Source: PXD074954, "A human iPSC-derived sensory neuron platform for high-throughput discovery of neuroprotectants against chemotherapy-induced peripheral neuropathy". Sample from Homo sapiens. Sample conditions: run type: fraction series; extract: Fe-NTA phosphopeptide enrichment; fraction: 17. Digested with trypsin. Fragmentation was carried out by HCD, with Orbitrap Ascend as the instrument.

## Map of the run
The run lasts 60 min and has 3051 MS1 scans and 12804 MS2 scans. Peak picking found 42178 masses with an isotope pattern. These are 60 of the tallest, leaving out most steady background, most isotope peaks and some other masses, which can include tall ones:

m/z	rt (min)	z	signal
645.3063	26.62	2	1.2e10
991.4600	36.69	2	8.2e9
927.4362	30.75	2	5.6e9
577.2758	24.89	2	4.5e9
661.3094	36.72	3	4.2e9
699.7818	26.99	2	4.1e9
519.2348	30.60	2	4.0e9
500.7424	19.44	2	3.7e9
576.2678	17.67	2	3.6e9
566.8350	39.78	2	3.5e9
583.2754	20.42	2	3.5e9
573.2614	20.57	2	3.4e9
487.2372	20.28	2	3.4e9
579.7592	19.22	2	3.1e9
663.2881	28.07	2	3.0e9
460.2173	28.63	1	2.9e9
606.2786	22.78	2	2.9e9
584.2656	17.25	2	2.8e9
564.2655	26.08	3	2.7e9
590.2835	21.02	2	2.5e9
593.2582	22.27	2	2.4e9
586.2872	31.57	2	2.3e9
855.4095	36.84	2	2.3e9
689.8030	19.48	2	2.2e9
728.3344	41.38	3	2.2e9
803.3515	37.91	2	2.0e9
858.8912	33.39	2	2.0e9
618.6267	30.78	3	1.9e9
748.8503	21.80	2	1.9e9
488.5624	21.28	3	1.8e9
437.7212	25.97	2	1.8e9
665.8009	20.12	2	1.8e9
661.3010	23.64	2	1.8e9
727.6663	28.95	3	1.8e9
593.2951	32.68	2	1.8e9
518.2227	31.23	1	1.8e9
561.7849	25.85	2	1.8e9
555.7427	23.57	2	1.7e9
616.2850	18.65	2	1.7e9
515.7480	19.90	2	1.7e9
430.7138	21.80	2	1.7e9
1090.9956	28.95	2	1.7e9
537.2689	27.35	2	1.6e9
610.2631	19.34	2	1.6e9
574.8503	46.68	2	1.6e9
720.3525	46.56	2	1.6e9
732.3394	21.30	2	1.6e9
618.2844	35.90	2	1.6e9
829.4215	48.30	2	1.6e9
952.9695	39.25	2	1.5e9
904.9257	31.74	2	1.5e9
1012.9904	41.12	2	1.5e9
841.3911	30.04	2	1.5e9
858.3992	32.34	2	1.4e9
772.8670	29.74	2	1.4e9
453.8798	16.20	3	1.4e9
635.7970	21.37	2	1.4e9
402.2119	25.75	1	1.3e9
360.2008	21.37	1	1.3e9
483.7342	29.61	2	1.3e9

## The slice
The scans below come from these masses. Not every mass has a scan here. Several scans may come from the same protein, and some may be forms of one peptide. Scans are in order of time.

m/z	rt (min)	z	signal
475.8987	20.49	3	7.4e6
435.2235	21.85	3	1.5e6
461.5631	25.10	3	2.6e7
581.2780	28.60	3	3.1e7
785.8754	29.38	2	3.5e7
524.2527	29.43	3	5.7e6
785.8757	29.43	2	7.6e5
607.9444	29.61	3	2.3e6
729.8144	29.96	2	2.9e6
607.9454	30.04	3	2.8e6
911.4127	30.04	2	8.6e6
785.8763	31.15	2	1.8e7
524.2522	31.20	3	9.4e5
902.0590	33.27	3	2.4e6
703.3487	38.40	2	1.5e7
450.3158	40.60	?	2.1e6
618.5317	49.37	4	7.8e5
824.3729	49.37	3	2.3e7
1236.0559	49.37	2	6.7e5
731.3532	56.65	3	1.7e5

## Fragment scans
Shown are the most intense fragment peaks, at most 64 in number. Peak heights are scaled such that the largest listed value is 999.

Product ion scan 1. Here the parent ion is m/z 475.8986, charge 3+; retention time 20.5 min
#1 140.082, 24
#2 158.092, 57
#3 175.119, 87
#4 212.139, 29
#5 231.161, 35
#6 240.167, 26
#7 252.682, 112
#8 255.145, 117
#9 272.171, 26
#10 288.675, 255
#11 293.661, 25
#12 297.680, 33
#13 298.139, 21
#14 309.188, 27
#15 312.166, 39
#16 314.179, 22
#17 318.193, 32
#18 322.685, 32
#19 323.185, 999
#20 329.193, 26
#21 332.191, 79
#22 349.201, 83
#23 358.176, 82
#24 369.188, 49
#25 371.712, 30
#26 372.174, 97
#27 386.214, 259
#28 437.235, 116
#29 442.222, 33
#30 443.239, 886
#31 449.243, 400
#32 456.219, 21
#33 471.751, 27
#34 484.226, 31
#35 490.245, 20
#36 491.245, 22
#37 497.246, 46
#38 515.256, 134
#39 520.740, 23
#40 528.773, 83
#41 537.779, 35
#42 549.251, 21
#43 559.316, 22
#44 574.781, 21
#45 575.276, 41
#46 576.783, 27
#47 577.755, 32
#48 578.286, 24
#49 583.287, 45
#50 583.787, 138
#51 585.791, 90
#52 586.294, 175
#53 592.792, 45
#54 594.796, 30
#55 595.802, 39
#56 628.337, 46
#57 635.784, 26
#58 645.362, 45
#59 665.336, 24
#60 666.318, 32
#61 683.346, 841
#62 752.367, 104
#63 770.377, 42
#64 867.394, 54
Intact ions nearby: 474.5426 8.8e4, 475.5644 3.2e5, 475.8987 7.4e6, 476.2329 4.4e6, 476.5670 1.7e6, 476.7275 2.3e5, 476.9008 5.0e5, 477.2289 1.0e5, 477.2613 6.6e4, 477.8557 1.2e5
Fragment annotation: 175.119 (y1 +R), 272.171 (y2 +P), 329.193 (y3 +G), 386.214 (y4 +G), 515.256 (y5 +E), 586.294 (y6 +A), 683.346 (y7 +P), 231.161 (b1^2 +[+304.2071]-R), 288.675 (b2^2 +D), 372.174 (b3^2 +S[+79.9663]), 456.219 (b5^2 +PA), 520.740 (b6^2 +E), 549.251 (b7^2 +G), 577.755 (b8^2 +G), 158.092 (y1-NH3), 255.145 (y2-NH3), 312.166 (y3-NH3), 369.188 (y4-NH3), 497.246 (y5-H2O), 665.336 (y7-H2O), 666.318 (y7-NH3), 752.367 (y8-H3PO4), 867.394 (y9-H3PO4), 559.316 (b2-NH3), 645.362 (b3-H3PO4), 323.185 (b3-H3PO4^2), 371.712 (b4-H3PO4^2), 471.751 (b6-H3PO4^2), 528.773 (b8-H3PO4^2), 443.239 (p-H3PO4^3), 298.139 (int PAE)
Top candidate: [+304.2071]-RDS[+79.9663]PAEGGPR [99%]
From: Putative E3 ubiquitin-protein ligase UNKL (UNKL, Q9H9P5)

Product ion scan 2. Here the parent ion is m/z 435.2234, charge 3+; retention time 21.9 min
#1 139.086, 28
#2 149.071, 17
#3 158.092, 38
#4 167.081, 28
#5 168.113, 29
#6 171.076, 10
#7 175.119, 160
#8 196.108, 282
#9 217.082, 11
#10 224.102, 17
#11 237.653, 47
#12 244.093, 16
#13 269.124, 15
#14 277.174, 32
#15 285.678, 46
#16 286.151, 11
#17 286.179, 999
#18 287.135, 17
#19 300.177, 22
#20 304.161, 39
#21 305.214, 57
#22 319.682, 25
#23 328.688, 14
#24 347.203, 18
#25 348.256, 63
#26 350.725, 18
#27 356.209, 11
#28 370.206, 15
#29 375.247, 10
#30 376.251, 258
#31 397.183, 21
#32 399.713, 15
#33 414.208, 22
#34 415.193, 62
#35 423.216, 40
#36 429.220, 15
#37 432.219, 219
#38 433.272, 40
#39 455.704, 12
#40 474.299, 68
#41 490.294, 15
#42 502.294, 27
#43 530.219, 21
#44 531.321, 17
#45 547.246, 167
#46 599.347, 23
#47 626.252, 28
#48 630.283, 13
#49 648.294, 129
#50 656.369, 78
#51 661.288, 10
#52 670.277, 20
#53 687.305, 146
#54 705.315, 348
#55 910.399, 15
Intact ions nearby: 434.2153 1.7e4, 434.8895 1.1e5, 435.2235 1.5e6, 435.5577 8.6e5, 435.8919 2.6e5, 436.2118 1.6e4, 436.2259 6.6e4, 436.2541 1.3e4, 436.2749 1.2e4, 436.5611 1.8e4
Fragment annotation: 175.119 (y1 +R), 304.161 (y2 +E), 432.219 (y3 +Q), 547.246 (y4 +D), 648.294 (y5 +T), 705.315 (y6 +G), 376.251 (b1 +[+304.2071]-A), 433.272 (b2 +G), 502.294 (b3 +S[-18.0106]), 599.347 (b4 +P), 656.369 (b5 +G), 158.092 (y1-NH3), 286.151 (y2-H2O), 287.135 (y2-NH3), 414.208 (y3-H2O), 415.193 (y3-NH3), 530.219 (y4-NH3), 630.283 (y5-H2O), 687.305 (y6-H2O), 910.399 (y9-H2O), 455.704 (y9-H2O^2), 348.256 (a1), 474.299 (a3), 429.220 (p-H2O^3), 139.086 (int S[-18.0106]P-CO), 149.071 (int S[-18.0106]P-H2O), 167.081 (int S[-18.0106]P), 217.082 (int TD), 224.102 (int GS[-18.0106]P), 244.093 (int DQ), 305.214 (tag ion)
Top candidate: [+304.2071]-AGS[-18.0106]PGTDQER [90%]
From: Lebercilin (LCA5, Q86VQ0)

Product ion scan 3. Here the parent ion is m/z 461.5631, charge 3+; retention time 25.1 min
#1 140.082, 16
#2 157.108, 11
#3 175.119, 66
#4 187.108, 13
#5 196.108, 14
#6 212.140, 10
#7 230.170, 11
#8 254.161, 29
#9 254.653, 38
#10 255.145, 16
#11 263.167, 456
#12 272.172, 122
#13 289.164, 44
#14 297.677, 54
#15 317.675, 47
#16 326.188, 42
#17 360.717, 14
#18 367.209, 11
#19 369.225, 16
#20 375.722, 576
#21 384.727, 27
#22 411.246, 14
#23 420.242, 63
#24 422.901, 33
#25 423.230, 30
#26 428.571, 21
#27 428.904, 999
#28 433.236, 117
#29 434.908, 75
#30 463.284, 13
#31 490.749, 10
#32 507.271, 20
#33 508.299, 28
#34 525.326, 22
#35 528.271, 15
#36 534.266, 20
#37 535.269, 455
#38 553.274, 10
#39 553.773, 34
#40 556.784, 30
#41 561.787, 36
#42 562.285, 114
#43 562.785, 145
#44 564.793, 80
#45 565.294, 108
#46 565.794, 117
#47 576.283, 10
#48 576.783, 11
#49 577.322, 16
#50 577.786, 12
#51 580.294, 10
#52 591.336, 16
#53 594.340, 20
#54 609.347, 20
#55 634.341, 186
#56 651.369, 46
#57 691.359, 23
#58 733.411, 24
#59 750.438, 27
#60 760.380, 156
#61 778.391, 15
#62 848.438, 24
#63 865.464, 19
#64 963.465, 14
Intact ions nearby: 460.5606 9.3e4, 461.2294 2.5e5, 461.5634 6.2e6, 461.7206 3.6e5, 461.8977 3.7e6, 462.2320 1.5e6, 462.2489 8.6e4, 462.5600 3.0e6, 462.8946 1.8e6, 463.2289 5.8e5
Fragment annotation: 175.119 (y1 +R), 272.172 (y2 +P), 525.326 (y4 +PR), 263.167 (y4^2), 420.242 (b1 +[+304.2071]-D), 535.269 (b2 +D), 634.341 (b3 +V), 691.359 (b4 +G), 157.108 (y1-H2O), 254.161 (y2-H2O), 255.145 (y2-NH3), 411.246 (y3-NH3), 508.299 (y4-NH3), 254.653 (y4-NH3^2), 297.677 (y5-H3PO4^2), 651.369 (y6-H3PO4), 326.188 (y6-H3PO4^2), 750.438 (y7-H3PO4), 375.722 (y7-H3PO4^2), 865.464 (y8-H3PO4), 433.236 (y8-H3PO4^2), 760.380 (b5-H3PO4), 507.271 (a2), 428.904 (p-H3PO4^3)
Top candidate: [+304.2071]-DDVGS[+79.9663]PRPR [99%]
From: Ras-related protein Rab-34, isoform NARR (RAB34, P0DI83)

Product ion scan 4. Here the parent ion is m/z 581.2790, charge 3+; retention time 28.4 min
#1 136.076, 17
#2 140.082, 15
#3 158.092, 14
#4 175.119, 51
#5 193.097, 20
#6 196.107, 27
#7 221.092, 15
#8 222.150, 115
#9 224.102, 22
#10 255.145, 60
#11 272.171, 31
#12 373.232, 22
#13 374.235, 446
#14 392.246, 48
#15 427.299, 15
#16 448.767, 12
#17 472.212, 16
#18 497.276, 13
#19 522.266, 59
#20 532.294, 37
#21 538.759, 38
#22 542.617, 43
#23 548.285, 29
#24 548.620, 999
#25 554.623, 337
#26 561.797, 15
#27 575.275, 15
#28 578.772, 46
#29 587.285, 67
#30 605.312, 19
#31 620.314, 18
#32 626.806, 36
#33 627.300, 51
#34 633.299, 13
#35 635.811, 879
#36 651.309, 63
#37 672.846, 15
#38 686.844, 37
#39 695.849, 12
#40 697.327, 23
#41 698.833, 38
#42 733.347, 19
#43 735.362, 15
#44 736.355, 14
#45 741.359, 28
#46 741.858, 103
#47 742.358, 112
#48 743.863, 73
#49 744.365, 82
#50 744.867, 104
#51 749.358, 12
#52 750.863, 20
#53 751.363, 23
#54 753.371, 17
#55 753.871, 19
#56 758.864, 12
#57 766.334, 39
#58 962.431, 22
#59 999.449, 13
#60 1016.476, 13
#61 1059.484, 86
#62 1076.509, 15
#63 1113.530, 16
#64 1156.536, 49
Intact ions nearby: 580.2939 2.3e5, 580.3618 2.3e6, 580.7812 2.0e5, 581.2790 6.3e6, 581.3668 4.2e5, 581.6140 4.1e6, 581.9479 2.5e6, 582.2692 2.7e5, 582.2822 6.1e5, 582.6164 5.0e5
Fragment annotation: 175.119 (y1 +R), 272.171 (y2 +P), 522.266 (y4 +SY), 651.309 (y5 +E), 766.334 (y6 +D), 1076.509 (y9 +PGR), 538.759 (y9^2), 587.285 (y10^2 +P), 635.811 (y11^2 +P), 472.212 (b1 +[+304.2071]-S[+79.9663]), 158.092 (y1-NH3), 255.145 (y2-NH3), 633.299 (y5-H2O), 962.431 (y8-NH3), 1059.484 (y9-NH3), 1156.536 (y10-NH3), 578.772 (y10-NH3^2), 626.806 (y11-H2O^2), 627.300 (y11-NH3^2), 497.276 (b7-H3PO4^2), 561.797 (b8-H3PO4^2), 605.312 (b9-H3PO4^2), 686.844 (b10-H3PO4^2), 548.620 (p-H3PO4^3), 575.275 (p-H2O^3), 620.314 (int PPPGRD), 136.076 (Y immonium)
Top candidate: [+304.2071]-S[+79.9663]PPPGRDESYPR [99%]
From: Regulation of nuclear pre-mRNA domain-containing protein 2 (RPRD2, Q5VT52)

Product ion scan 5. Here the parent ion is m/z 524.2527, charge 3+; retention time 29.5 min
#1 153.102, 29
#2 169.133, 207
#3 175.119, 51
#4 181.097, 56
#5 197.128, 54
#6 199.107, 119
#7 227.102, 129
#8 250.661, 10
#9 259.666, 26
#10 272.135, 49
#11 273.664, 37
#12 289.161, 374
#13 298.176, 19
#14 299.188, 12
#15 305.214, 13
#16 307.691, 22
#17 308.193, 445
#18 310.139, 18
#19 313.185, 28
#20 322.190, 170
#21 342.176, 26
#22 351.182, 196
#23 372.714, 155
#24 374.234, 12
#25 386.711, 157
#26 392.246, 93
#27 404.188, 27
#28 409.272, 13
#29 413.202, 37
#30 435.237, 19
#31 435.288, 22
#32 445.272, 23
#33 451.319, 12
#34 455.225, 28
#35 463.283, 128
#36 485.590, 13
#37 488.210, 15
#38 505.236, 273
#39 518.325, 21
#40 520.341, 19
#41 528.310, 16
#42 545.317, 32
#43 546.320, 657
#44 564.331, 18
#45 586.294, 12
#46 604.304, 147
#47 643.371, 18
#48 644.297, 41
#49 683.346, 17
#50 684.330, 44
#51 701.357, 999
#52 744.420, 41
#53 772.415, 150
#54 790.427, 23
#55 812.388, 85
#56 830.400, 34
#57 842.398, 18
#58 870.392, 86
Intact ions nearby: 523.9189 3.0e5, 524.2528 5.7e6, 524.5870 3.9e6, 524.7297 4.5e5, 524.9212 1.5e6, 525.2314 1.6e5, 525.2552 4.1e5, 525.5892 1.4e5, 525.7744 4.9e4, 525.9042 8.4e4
Fragment annotation: 175.119 (y1 +R), 289.161 (y2 +N), 404.188 (y3 +D), 505.236 (y4 +T), 604.304 (y5 +V), 701.357 (y6 +P), 351.182 (y6^2), 830.400 (y7 +E), 392.246 (b1 +[+304.2071]-S), 463.283 (b2 +A), 644.297 (b3 +T[+79.9663]), 870.392 (b5 +PE), 272.135 (y2-NH3), 488.210 (y4-NH3), 586.294 (y5-H2O), 683.346 (y6-H2O), 684.330 (y6-NH3), 342.176 (y6-H2O^2), 812.388 (y7-H2O), 455.225 (y8-H2O^2), 445.272 (b2-H2O), 546.320 (b3-H3PO4), 643.371 (b4-H3PO4), 772.415 (b5-H3PO4), 435.288 (a2), 842.398 (a5), 169.133 (int PV-CO), 197.128 (int PV), 199.107 (int PE-CO), 227.102 (int PE), 298.176 (int PVT), 413.202 (int PVTD), 305.214 (tag ion)
Top candidate: [+304.2071]-SAT[+79.9663]PEPVTDNR [99%]
From: Regulation of nuclear pre-mRNA domain-containing protein 2 (RPRD2, Q5VT52)

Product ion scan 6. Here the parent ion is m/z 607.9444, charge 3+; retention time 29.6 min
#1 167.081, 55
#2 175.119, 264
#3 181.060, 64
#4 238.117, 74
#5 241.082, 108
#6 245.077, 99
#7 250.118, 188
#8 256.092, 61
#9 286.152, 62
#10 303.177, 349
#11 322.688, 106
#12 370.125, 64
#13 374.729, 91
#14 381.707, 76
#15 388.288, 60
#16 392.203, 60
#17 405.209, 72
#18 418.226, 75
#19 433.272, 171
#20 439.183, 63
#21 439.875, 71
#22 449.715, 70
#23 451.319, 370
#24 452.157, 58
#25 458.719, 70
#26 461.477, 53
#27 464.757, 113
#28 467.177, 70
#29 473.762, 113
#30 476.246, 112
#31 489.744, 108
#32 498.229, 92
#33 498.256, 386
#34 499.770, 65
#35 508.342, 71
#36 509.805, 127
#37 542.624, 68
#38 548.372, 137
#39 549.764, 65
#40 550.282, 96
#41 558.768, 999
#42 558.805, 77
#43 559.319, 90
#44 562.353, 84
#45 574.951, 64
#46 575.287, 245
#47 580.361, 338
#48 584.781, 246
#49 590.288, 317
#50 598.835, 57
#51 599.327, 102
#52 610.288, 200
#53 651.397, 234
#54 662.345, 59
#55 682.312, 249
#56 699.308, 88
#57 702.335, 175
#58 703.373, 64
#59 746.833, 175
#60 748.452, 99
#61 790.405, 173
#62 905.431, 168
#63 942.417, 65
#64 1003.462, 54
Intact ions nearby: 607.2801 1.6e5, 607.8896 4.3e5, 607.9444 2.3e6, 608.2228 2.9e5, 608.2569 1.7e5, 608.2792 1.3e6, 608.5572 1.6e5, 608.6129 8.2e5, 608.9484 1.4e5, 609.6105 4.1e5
Fragment annotation: 175.119 (y1 +R), 405.209 (y3 +TE), 476.246 (y4 +A), 590.288 (y5 +N), 703.373 (y6 +L), 790.405 (y7 +S), 905.431 (y8 +D), 433.272 (b1 +[+304.2071]-Q), 286.152 (y2-H2O), 575.287 (p-H3PO4^3)
Top candidate: [+304.2071]-QS[+79.9663]TSEDSLNATER [55%] / [+304.2071]-QST[+79.9663]SEDSLNATER [25%] / [+304.2071]-QSTS[+79.9663]EDSLNATER [20%]
From: Transcription factor HIVEP2 (HIVEP2, P31629)

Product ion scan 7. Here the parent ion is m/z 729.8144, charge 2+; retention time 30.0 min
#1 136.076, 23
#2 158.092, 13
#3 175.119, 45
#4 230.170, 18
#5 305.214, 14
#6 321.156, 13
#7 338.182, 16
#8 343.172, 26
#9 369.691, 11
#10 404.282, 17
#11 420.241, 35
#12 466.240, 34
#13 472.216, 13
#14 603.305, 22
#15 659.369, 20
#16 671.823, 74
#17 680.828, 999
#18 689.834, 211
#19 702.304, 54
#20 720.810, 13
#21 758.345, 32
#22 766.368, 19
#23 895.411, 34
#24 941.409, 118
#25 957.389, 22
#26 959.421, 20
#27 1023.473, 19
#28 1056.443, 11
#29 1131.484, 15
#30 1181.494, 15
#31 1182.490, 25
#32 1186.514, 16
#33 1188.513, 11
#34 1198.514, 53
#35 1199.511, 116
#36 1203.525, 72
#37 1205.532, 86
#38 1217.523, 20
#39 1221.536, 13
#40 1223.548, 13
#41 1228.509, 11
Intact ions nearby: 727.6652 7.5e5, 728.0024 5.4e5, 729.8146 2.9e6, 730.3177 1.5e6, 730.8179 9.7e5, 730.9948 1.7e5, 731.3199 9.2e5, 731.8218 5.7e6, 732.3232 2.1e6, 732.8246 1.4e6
Fragment annotation: 175.119 (y1 +R), 338.182 (y2 +Y), 466.240 (y3 +Q), 758.345 (y5 +YE), 420.241 (b1 +[+304.2071]-D), 158.092 (y1-NH3), 321.156 (y2-NH3), 941.409 (y8-H3PO4), 603.305 (b4-H3PO4), 766.368 (b5-H3PO4), 895.411 (b6-H3PO4), 1023.473 (b7-H3PO4), 680.828 (p-H3PO4^2), 720.810 (p-H2O^2), 136.076 (Y immonium), 305.214 (tag ion)
Top candidate: [+304.2071]-DGGS[+79.9663]YEQYR [99%]
From: Extracellular sulfatase Sulf-2 (SULF2, Q8IWU5)

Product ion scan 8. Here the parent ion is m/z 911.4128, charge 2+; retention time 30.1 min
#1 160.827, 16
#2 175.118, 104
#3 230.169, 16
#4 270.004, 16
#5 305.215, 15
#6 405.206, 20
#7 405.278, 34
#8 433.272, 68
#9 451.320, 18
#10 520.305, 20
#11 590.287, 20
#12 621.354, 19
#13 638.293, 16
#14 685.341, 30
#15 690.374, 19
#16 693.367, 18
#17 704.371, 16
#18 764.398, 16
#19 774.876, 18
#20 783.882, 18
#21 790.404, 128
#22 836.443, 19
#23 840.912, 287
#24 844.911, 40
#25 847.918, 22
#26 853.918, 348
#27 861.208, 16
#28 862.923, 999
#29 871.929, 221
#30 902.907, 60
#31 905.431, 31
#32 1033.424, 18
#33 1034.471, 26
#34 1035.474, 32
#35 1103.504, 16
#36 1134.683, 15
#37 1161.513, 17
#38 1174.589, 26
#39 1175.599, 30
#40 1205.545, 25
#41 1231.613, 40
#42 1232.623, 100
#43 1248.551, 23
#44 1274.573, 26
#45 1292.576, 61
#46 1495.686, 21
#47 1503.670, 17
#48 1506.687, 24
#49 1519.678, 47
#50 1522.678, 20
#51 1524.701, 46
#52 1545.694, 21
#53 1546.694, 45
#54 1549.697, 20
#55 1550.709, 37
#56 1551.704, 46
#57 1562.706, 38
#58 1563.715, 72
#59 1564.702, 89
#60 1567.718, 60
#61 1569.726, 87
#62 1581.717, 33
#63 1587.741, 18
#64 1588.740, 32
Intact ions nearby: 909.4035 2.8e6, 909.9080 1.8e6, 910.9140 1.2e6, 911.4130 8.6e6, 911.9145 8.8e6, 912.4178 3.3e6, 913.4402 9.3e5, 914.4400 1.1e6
Fragment annotation: 175.118 (y1 +R), 405.206 (y3 +TE), 590.287 (y5 +NA), 790.404 (y7 +SL), 905.431 (y8 +D), 1034.471 (y9 +E), 433.272 (b1 +[+304.2071]-Q), 520.305 (b2 +S), 621.354 (b3 +T), 1103.504 (y10-H3PO4), 690.374 (b4-H3PO4), 405.278 (a1), 902.907 (p-NH3^2), 305.215 (tag ion), 1035.474 (y9 iso1)
Top candidate: [+304.2071]-QSTS[+79.9663]EDSLNATER [90%]
From: Transcription factor HIVEP2 (HIVEP2, P31629)

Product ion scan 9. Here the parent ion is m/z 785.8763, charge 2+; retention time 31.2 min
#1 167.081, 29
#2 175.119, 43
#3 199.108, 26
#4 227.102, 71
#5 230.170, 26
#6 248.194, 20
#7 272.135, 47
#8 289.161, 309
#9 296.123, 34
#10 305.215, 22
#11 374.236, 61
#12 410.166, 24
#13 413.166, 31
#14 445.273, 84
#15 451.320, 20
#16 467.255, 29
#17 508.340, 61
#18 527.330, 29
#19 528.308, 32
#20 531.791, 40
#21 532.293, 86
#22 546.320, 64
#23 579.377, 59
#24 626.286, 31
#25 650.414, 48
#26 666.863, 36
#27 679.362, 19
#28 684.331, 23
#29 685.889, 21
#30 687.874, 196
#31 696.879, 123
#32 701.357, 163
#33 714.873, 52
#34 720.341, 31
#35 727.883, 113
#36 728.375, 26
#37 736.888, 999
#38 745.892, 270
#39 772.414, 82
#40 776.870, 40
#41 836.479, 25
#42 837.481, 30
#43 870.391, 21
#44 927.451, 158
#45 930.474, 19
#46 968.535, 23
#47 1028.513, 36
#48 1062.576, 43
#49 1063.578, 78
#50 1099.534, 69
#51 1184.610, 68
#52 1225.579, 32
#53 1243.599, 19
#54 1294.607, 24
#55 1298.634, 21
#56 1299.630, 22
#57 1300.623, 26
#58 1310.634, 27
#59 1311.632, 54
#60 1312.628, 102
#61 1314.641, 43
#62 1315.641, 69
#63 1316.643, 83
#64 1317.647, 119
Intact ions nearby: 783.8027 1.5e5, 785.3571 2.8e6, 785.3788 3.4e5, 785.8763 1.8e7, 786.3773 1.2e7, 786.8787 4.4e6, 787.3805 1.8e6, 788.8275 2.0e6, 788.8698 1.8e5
The same neutral mass as scan 5, in a different charge state, but 2 min later. A modification may sit on another residue here, which would move the fragments between the two sites. Shared peaks include scan 5's b5, y1, y2 and y6.
Fragment annotation: 175.119 (y1 +R), 289.161 (y2 +N), 701.357 (y6), 927.451 (y8 +PE), 1099.534 (y10 +AT), 870.391 (b5), 272.135 (y2-NH3), 684.331 (y6-NH3), 445.273 (b2-H3PO4), 546.320 (b3-H3PO4), 626.286 (b3-H2O), 772.414 (b5-H3PO4), 968.535 (b7-H3PO4), 1184.610 (b9-H3PO4), 736.888 (p-H3PO4^2), 776.870 (p-H2O^2), 199.108 (int TP), 227.102 (int PE), 305.215 (tag ion)
Top candidate: [+304.2071]-S[+79.9663]ATPEPVTDNR [99%]
From: Regulation of nuclear pre-mRNA domain-containing protein 2 (RPRD2, Q5VT52)

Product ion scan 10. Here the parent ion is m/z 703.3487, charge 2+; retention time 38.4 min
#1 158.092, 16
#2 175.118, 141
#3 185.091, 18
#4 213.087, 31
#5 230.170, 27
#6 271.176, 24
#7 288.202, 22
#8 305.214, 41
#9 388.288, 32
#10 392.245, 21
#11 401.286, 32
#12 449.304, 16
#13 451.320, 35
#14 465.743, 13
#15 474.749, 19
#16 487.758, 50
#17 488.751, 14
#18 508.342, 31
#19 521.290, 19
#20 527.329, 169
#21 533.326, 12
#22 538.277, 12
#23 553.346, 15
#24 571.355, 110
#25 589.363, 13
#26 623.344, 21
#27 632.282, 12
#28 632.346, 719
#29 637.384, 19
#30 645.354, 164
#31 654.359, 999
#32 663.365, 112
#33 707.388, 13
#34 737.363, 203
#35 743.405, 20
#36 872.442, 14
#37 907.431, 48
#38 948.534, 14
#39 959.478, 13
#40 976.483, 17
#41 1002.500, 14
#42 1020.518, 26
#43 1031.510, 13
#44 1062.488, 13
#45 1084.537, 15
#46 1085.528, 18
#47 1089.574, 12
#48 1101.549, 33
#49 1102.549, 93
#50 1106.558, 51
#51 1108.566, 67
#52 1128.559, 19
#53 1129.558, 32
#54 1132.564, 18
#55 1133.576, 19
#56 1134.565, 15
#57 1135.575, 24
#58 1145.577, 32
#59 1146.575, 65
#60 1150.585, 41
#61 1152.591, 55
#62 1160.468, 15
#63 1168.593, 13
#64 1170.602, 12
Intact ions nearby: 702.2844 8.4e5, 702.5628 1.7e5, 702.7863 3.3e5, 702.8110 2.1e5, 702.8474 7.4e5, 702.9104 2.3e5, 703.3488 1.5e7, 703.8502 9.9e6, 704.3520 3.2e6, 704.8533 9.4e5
Fragment annotation: 175.118 (y1 +R), 288.202 (y2 +I), 401.286 (y3 +L), 392.245 (b1 +[+304.2071]-S), 521.290 (b2 +E), 737.363 (b4 +TD), 158.092 (y1-NH3), 271.176 (y2-NH3), 571.355 (y5-H3PO4), 907.431 (b6-H3PO4), 1020.518 (b7-H3PO4), 654.359 (p-H3PO4^2), 305.214 (tag ion)
Top candidate: [+304.2071]-SETDTS[+79.9663]LIR [75%] / [+304.2071]-SETDT[+79.9663]SLIR [25%]
From: T-complex protein 1 subunit zeta (CCT6A, P40227)

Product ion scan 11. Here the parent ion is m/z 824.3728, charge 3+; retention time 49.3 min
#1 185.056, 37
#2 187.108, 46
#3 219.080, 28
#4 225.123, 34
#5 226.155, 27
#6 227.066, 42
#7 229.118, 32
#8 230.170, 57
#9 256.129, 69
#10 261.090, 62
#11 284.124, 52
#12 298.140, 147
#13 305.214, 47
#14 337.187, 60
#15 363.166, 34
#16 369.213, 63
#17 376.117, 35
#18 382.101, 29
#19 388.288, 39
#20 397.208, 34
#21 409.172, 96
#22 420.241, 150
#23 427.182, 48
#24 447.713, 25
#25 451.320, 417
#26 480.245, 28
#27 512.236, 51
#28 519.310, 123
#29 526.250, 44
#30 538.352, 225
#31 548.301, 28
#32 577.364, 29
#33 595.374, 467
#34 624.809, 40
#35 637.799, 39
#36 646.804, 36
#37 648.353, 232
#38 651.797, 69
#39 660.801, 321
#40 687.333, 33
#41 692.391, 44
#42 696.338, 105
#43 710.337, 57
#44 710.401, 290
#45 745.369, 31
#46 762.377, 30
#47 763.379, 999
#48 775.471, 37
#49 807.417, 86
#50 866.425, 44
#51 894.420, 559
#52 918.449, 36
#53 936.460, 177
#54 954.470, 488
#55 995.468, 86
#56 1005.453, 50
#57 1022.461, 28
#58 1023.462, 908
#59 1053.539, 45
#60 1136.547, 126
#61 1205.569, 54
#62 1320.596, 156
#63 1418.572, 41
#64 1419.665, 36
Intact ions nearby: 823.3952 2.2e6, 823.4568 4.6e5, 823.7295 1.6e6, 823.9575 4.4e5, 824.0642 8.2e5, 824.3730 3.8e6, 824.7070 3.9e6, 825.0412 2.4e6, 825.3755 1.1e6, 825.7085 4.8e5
Fragment annotation: 451.320 (y1 +K[+304.2071]), 538.352 (y2 +S), 595.374 (y3 +G), 710.401 (y4 +D), 954.470 (y6 +ED), 1053.539 (y7 +V), 420.241 (b1 +[+304.2071]-D), 519.310 (b2 +V), 648.353 (b3 +E), 763.379 (b4 +D), 894.420 (b5 +M), 1023.462 (b6 +E), 1136.547 (b7 +L), 1418.572 (b9 +S[+79.9663]D), 577.364 (y3-H2O), 692.391 (y4-H2O), 807.417 (y5-H2O), 936.460 (y6-H2O), 745.369 (b4-H2O), 1005.453 (b6-H2O), 1205.569 (b8-H3PO4), 1320.596 (b9-H3PO4), 1419.665 (b10-H3PO4), 866.425 (a5), 995.468 (a6), 229.118 (int VE), 261.090 (int ME), 376.117 (int EDM), 382.101 (int S[+79.9663]DV), 305.214 (tag ion)
Top candidate: [+304.2071]-DVEDMELS[+79.9663]DVEDDGSK[+304.2071] [99%]
From: Regulation of nuclear pre-mRNA domain-containing protein 2 (RPRD2, Q5VT52)

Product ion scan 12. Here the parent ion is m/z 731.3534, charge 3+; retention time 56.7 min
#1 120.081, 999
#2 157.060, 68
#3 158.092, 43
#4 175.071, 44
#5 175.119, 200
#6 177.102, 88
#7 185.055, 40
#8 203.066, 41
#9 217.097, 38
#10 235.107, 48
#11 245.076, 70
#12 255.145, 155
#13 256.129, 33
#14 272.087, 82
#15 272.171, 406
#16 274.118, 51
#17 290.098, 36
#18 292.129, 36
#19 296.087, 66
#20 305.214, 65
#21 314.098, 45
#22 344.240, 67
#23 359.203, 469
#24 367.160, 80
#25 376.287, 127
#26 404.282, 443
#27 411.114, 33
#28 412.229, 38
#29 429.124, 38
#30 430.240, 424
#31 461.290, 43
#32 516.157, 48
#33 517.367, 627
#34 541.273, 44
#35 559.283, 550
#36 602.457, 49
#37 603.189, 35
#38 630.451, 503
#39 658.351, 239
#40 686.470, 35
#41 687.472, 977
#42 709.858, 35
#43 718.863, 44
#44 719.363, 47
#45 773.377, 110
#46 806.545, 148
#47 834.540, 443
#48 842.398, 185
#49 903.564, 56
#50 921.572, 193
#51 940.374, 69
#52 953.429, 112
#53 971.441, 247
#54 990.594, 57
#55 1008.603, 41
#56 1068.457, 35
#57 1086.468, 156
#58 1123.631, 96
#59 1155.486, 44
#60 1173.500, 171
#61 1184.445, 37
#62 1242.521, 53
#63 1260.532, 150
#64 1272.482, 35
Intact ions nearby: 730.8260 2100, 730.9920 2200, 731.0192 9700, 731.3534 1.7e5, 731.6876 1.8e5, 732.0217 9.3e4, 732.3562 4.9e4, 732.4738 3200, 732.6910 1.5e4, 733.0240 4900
Fragment annotation: 175.119 (y1 +R), 272.171 (y2 +P), 359.203 (y3 +S), 430.240 (y4 +A), 559.283 (y5 +E), 658.351 (y6 +V), 773.377 (y7 +D), 940.374 (y8 +S[+79.9663]), 1184.445 (y10 +DE), 404.282 (b1 +[+304.2071]-V), 517.367 (b2 +L), 630.451 (b3 +L), 687.472 (b4 +G), 834.540 (b5 +F), 921.572 (b6 +S), 1008.603 (b7 +S), 1123.631 (b8 +D), 158.092 (y1-NH3), 255.145 (y2-NH3), 412.229 (y4-H2O), 541.273 (y5-H2O), 842.398 (y8-H3PO4), 971.441 (y9-H3PO4), 1086.468 (y10-H3PO4), 1173.500 (y11-H3PO4), 1260.532 (y12-H3PO4), 903.564 (b6-H2O), 990.594 (b7-H2O), 376.287 (a1), 602.457 (a3), 806.545 (a5), 157.060 (int SS-H2O), 175.071 (int SS), 185.055 (int SD-H2O), 203.066 (int SD), 217.097 (int FS-H2O), 235.107 (int FS), 245.076 (int DE), 256.129 (int ASP), 272.087 (int SSD-H2O), 274.118 (int GFS-H2O), 290.098 (int SSD), 292.129 (int GFS), 120.081 (F immonium), 305.214 (tag ion)
Top candidate: [+304.2071]-VLLGFSSDES[+79.9663]DVEASPR [99%]
From: Inner nuclear membrane protein Man1 (LEMD3, Q9Y2U8)

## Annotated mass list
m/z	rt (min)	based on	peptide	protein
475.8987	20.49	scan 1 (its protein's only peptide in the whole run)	[+304.2071]-RDS[+79.9663]PAEGGPR	UNKL (rests on one peptide)
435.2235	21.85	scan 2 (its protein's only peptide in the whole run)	[+304.2071]-AGS[-18.0106]PGTDQER	LCA5 (rests on one peptide)
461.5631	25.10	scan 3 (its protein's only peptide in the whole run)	[+304.2071]-DDVGS[+79.9663]PRPR	RAB34 (rests on one peptide)
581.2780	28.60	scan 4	[+304.2071]-S[+79.9663]PPPGRDESYPR	RPRD2
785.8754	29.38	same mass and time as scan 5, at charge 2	[+304.2071]-SAT[+79.9663]PEPVTDNR	RPRD2
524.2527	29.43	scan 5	[+304.2071]-SAT[+79.9663]PEPVTDNR	RPRD2
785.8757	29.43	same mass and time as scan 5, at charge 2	[+304.2071]-SAT[+79.9663]PEPVTDNR	RPRD2
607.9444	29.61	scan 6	[+304.2071]-QS[+79.9663]TSEDSLNATER (site uncertain)	HIVEP2
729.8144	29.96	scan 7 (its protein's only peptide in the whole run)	[+304.2071]-DGGS[+79.9663]YEQYR	SULF2 (rests on one peptide)
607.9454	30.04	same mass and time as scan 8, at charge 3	[+304.2071]-QSTS[+79.9663]EDSLNATER	HIVEP2
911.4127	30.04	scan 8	[+304.2071]-QSTS[+79.9663]EDSLNATER	HIVEP2
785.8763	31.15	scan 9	[+304.2071]-S[+79.9663]ATPEPVTDNR	RPRD2
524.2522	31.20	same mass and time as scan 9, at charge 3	[+304.2071]-S[+79.9663]ATPEPVTDNR	RPRD2
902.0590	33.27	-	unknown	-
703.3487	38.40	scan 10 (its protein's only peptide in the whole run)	[+304.2071]-SETDTS[+79.9663]LIR (site uncertain)	CCT6A (rests on one peptide)
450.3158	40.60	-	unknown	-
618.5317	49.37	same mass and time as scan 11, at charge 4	[+304.2071]-DVEDMELS[+79.9663]DVEDDGSK[+304.2071]	RPRD2
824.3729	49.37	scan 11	[+304.2071]-DVEDMELS[+79.9663]DVEDDGSK[+304.2071]	RPRD2
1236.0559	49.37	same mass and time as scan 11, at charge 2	[+304.2071]-DVEDMELS[+79.9663]DVEDDGSK[+304.2071]	RPRD2
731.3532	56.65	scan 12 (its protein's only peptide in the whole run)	[+304.2071]-VLLGFSSDES[+79.9663]DVEASPR	LEMD3 (rests on one peptide)

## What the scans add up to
- Scans 4, 5, 9 and 11: 3 peptides of Regulation of nuclear pre-mRNA domain-containing protein 2 (RPRD2, Q5VT52). These scans cover residues 356-382 and 769-780 of its 1461 residues.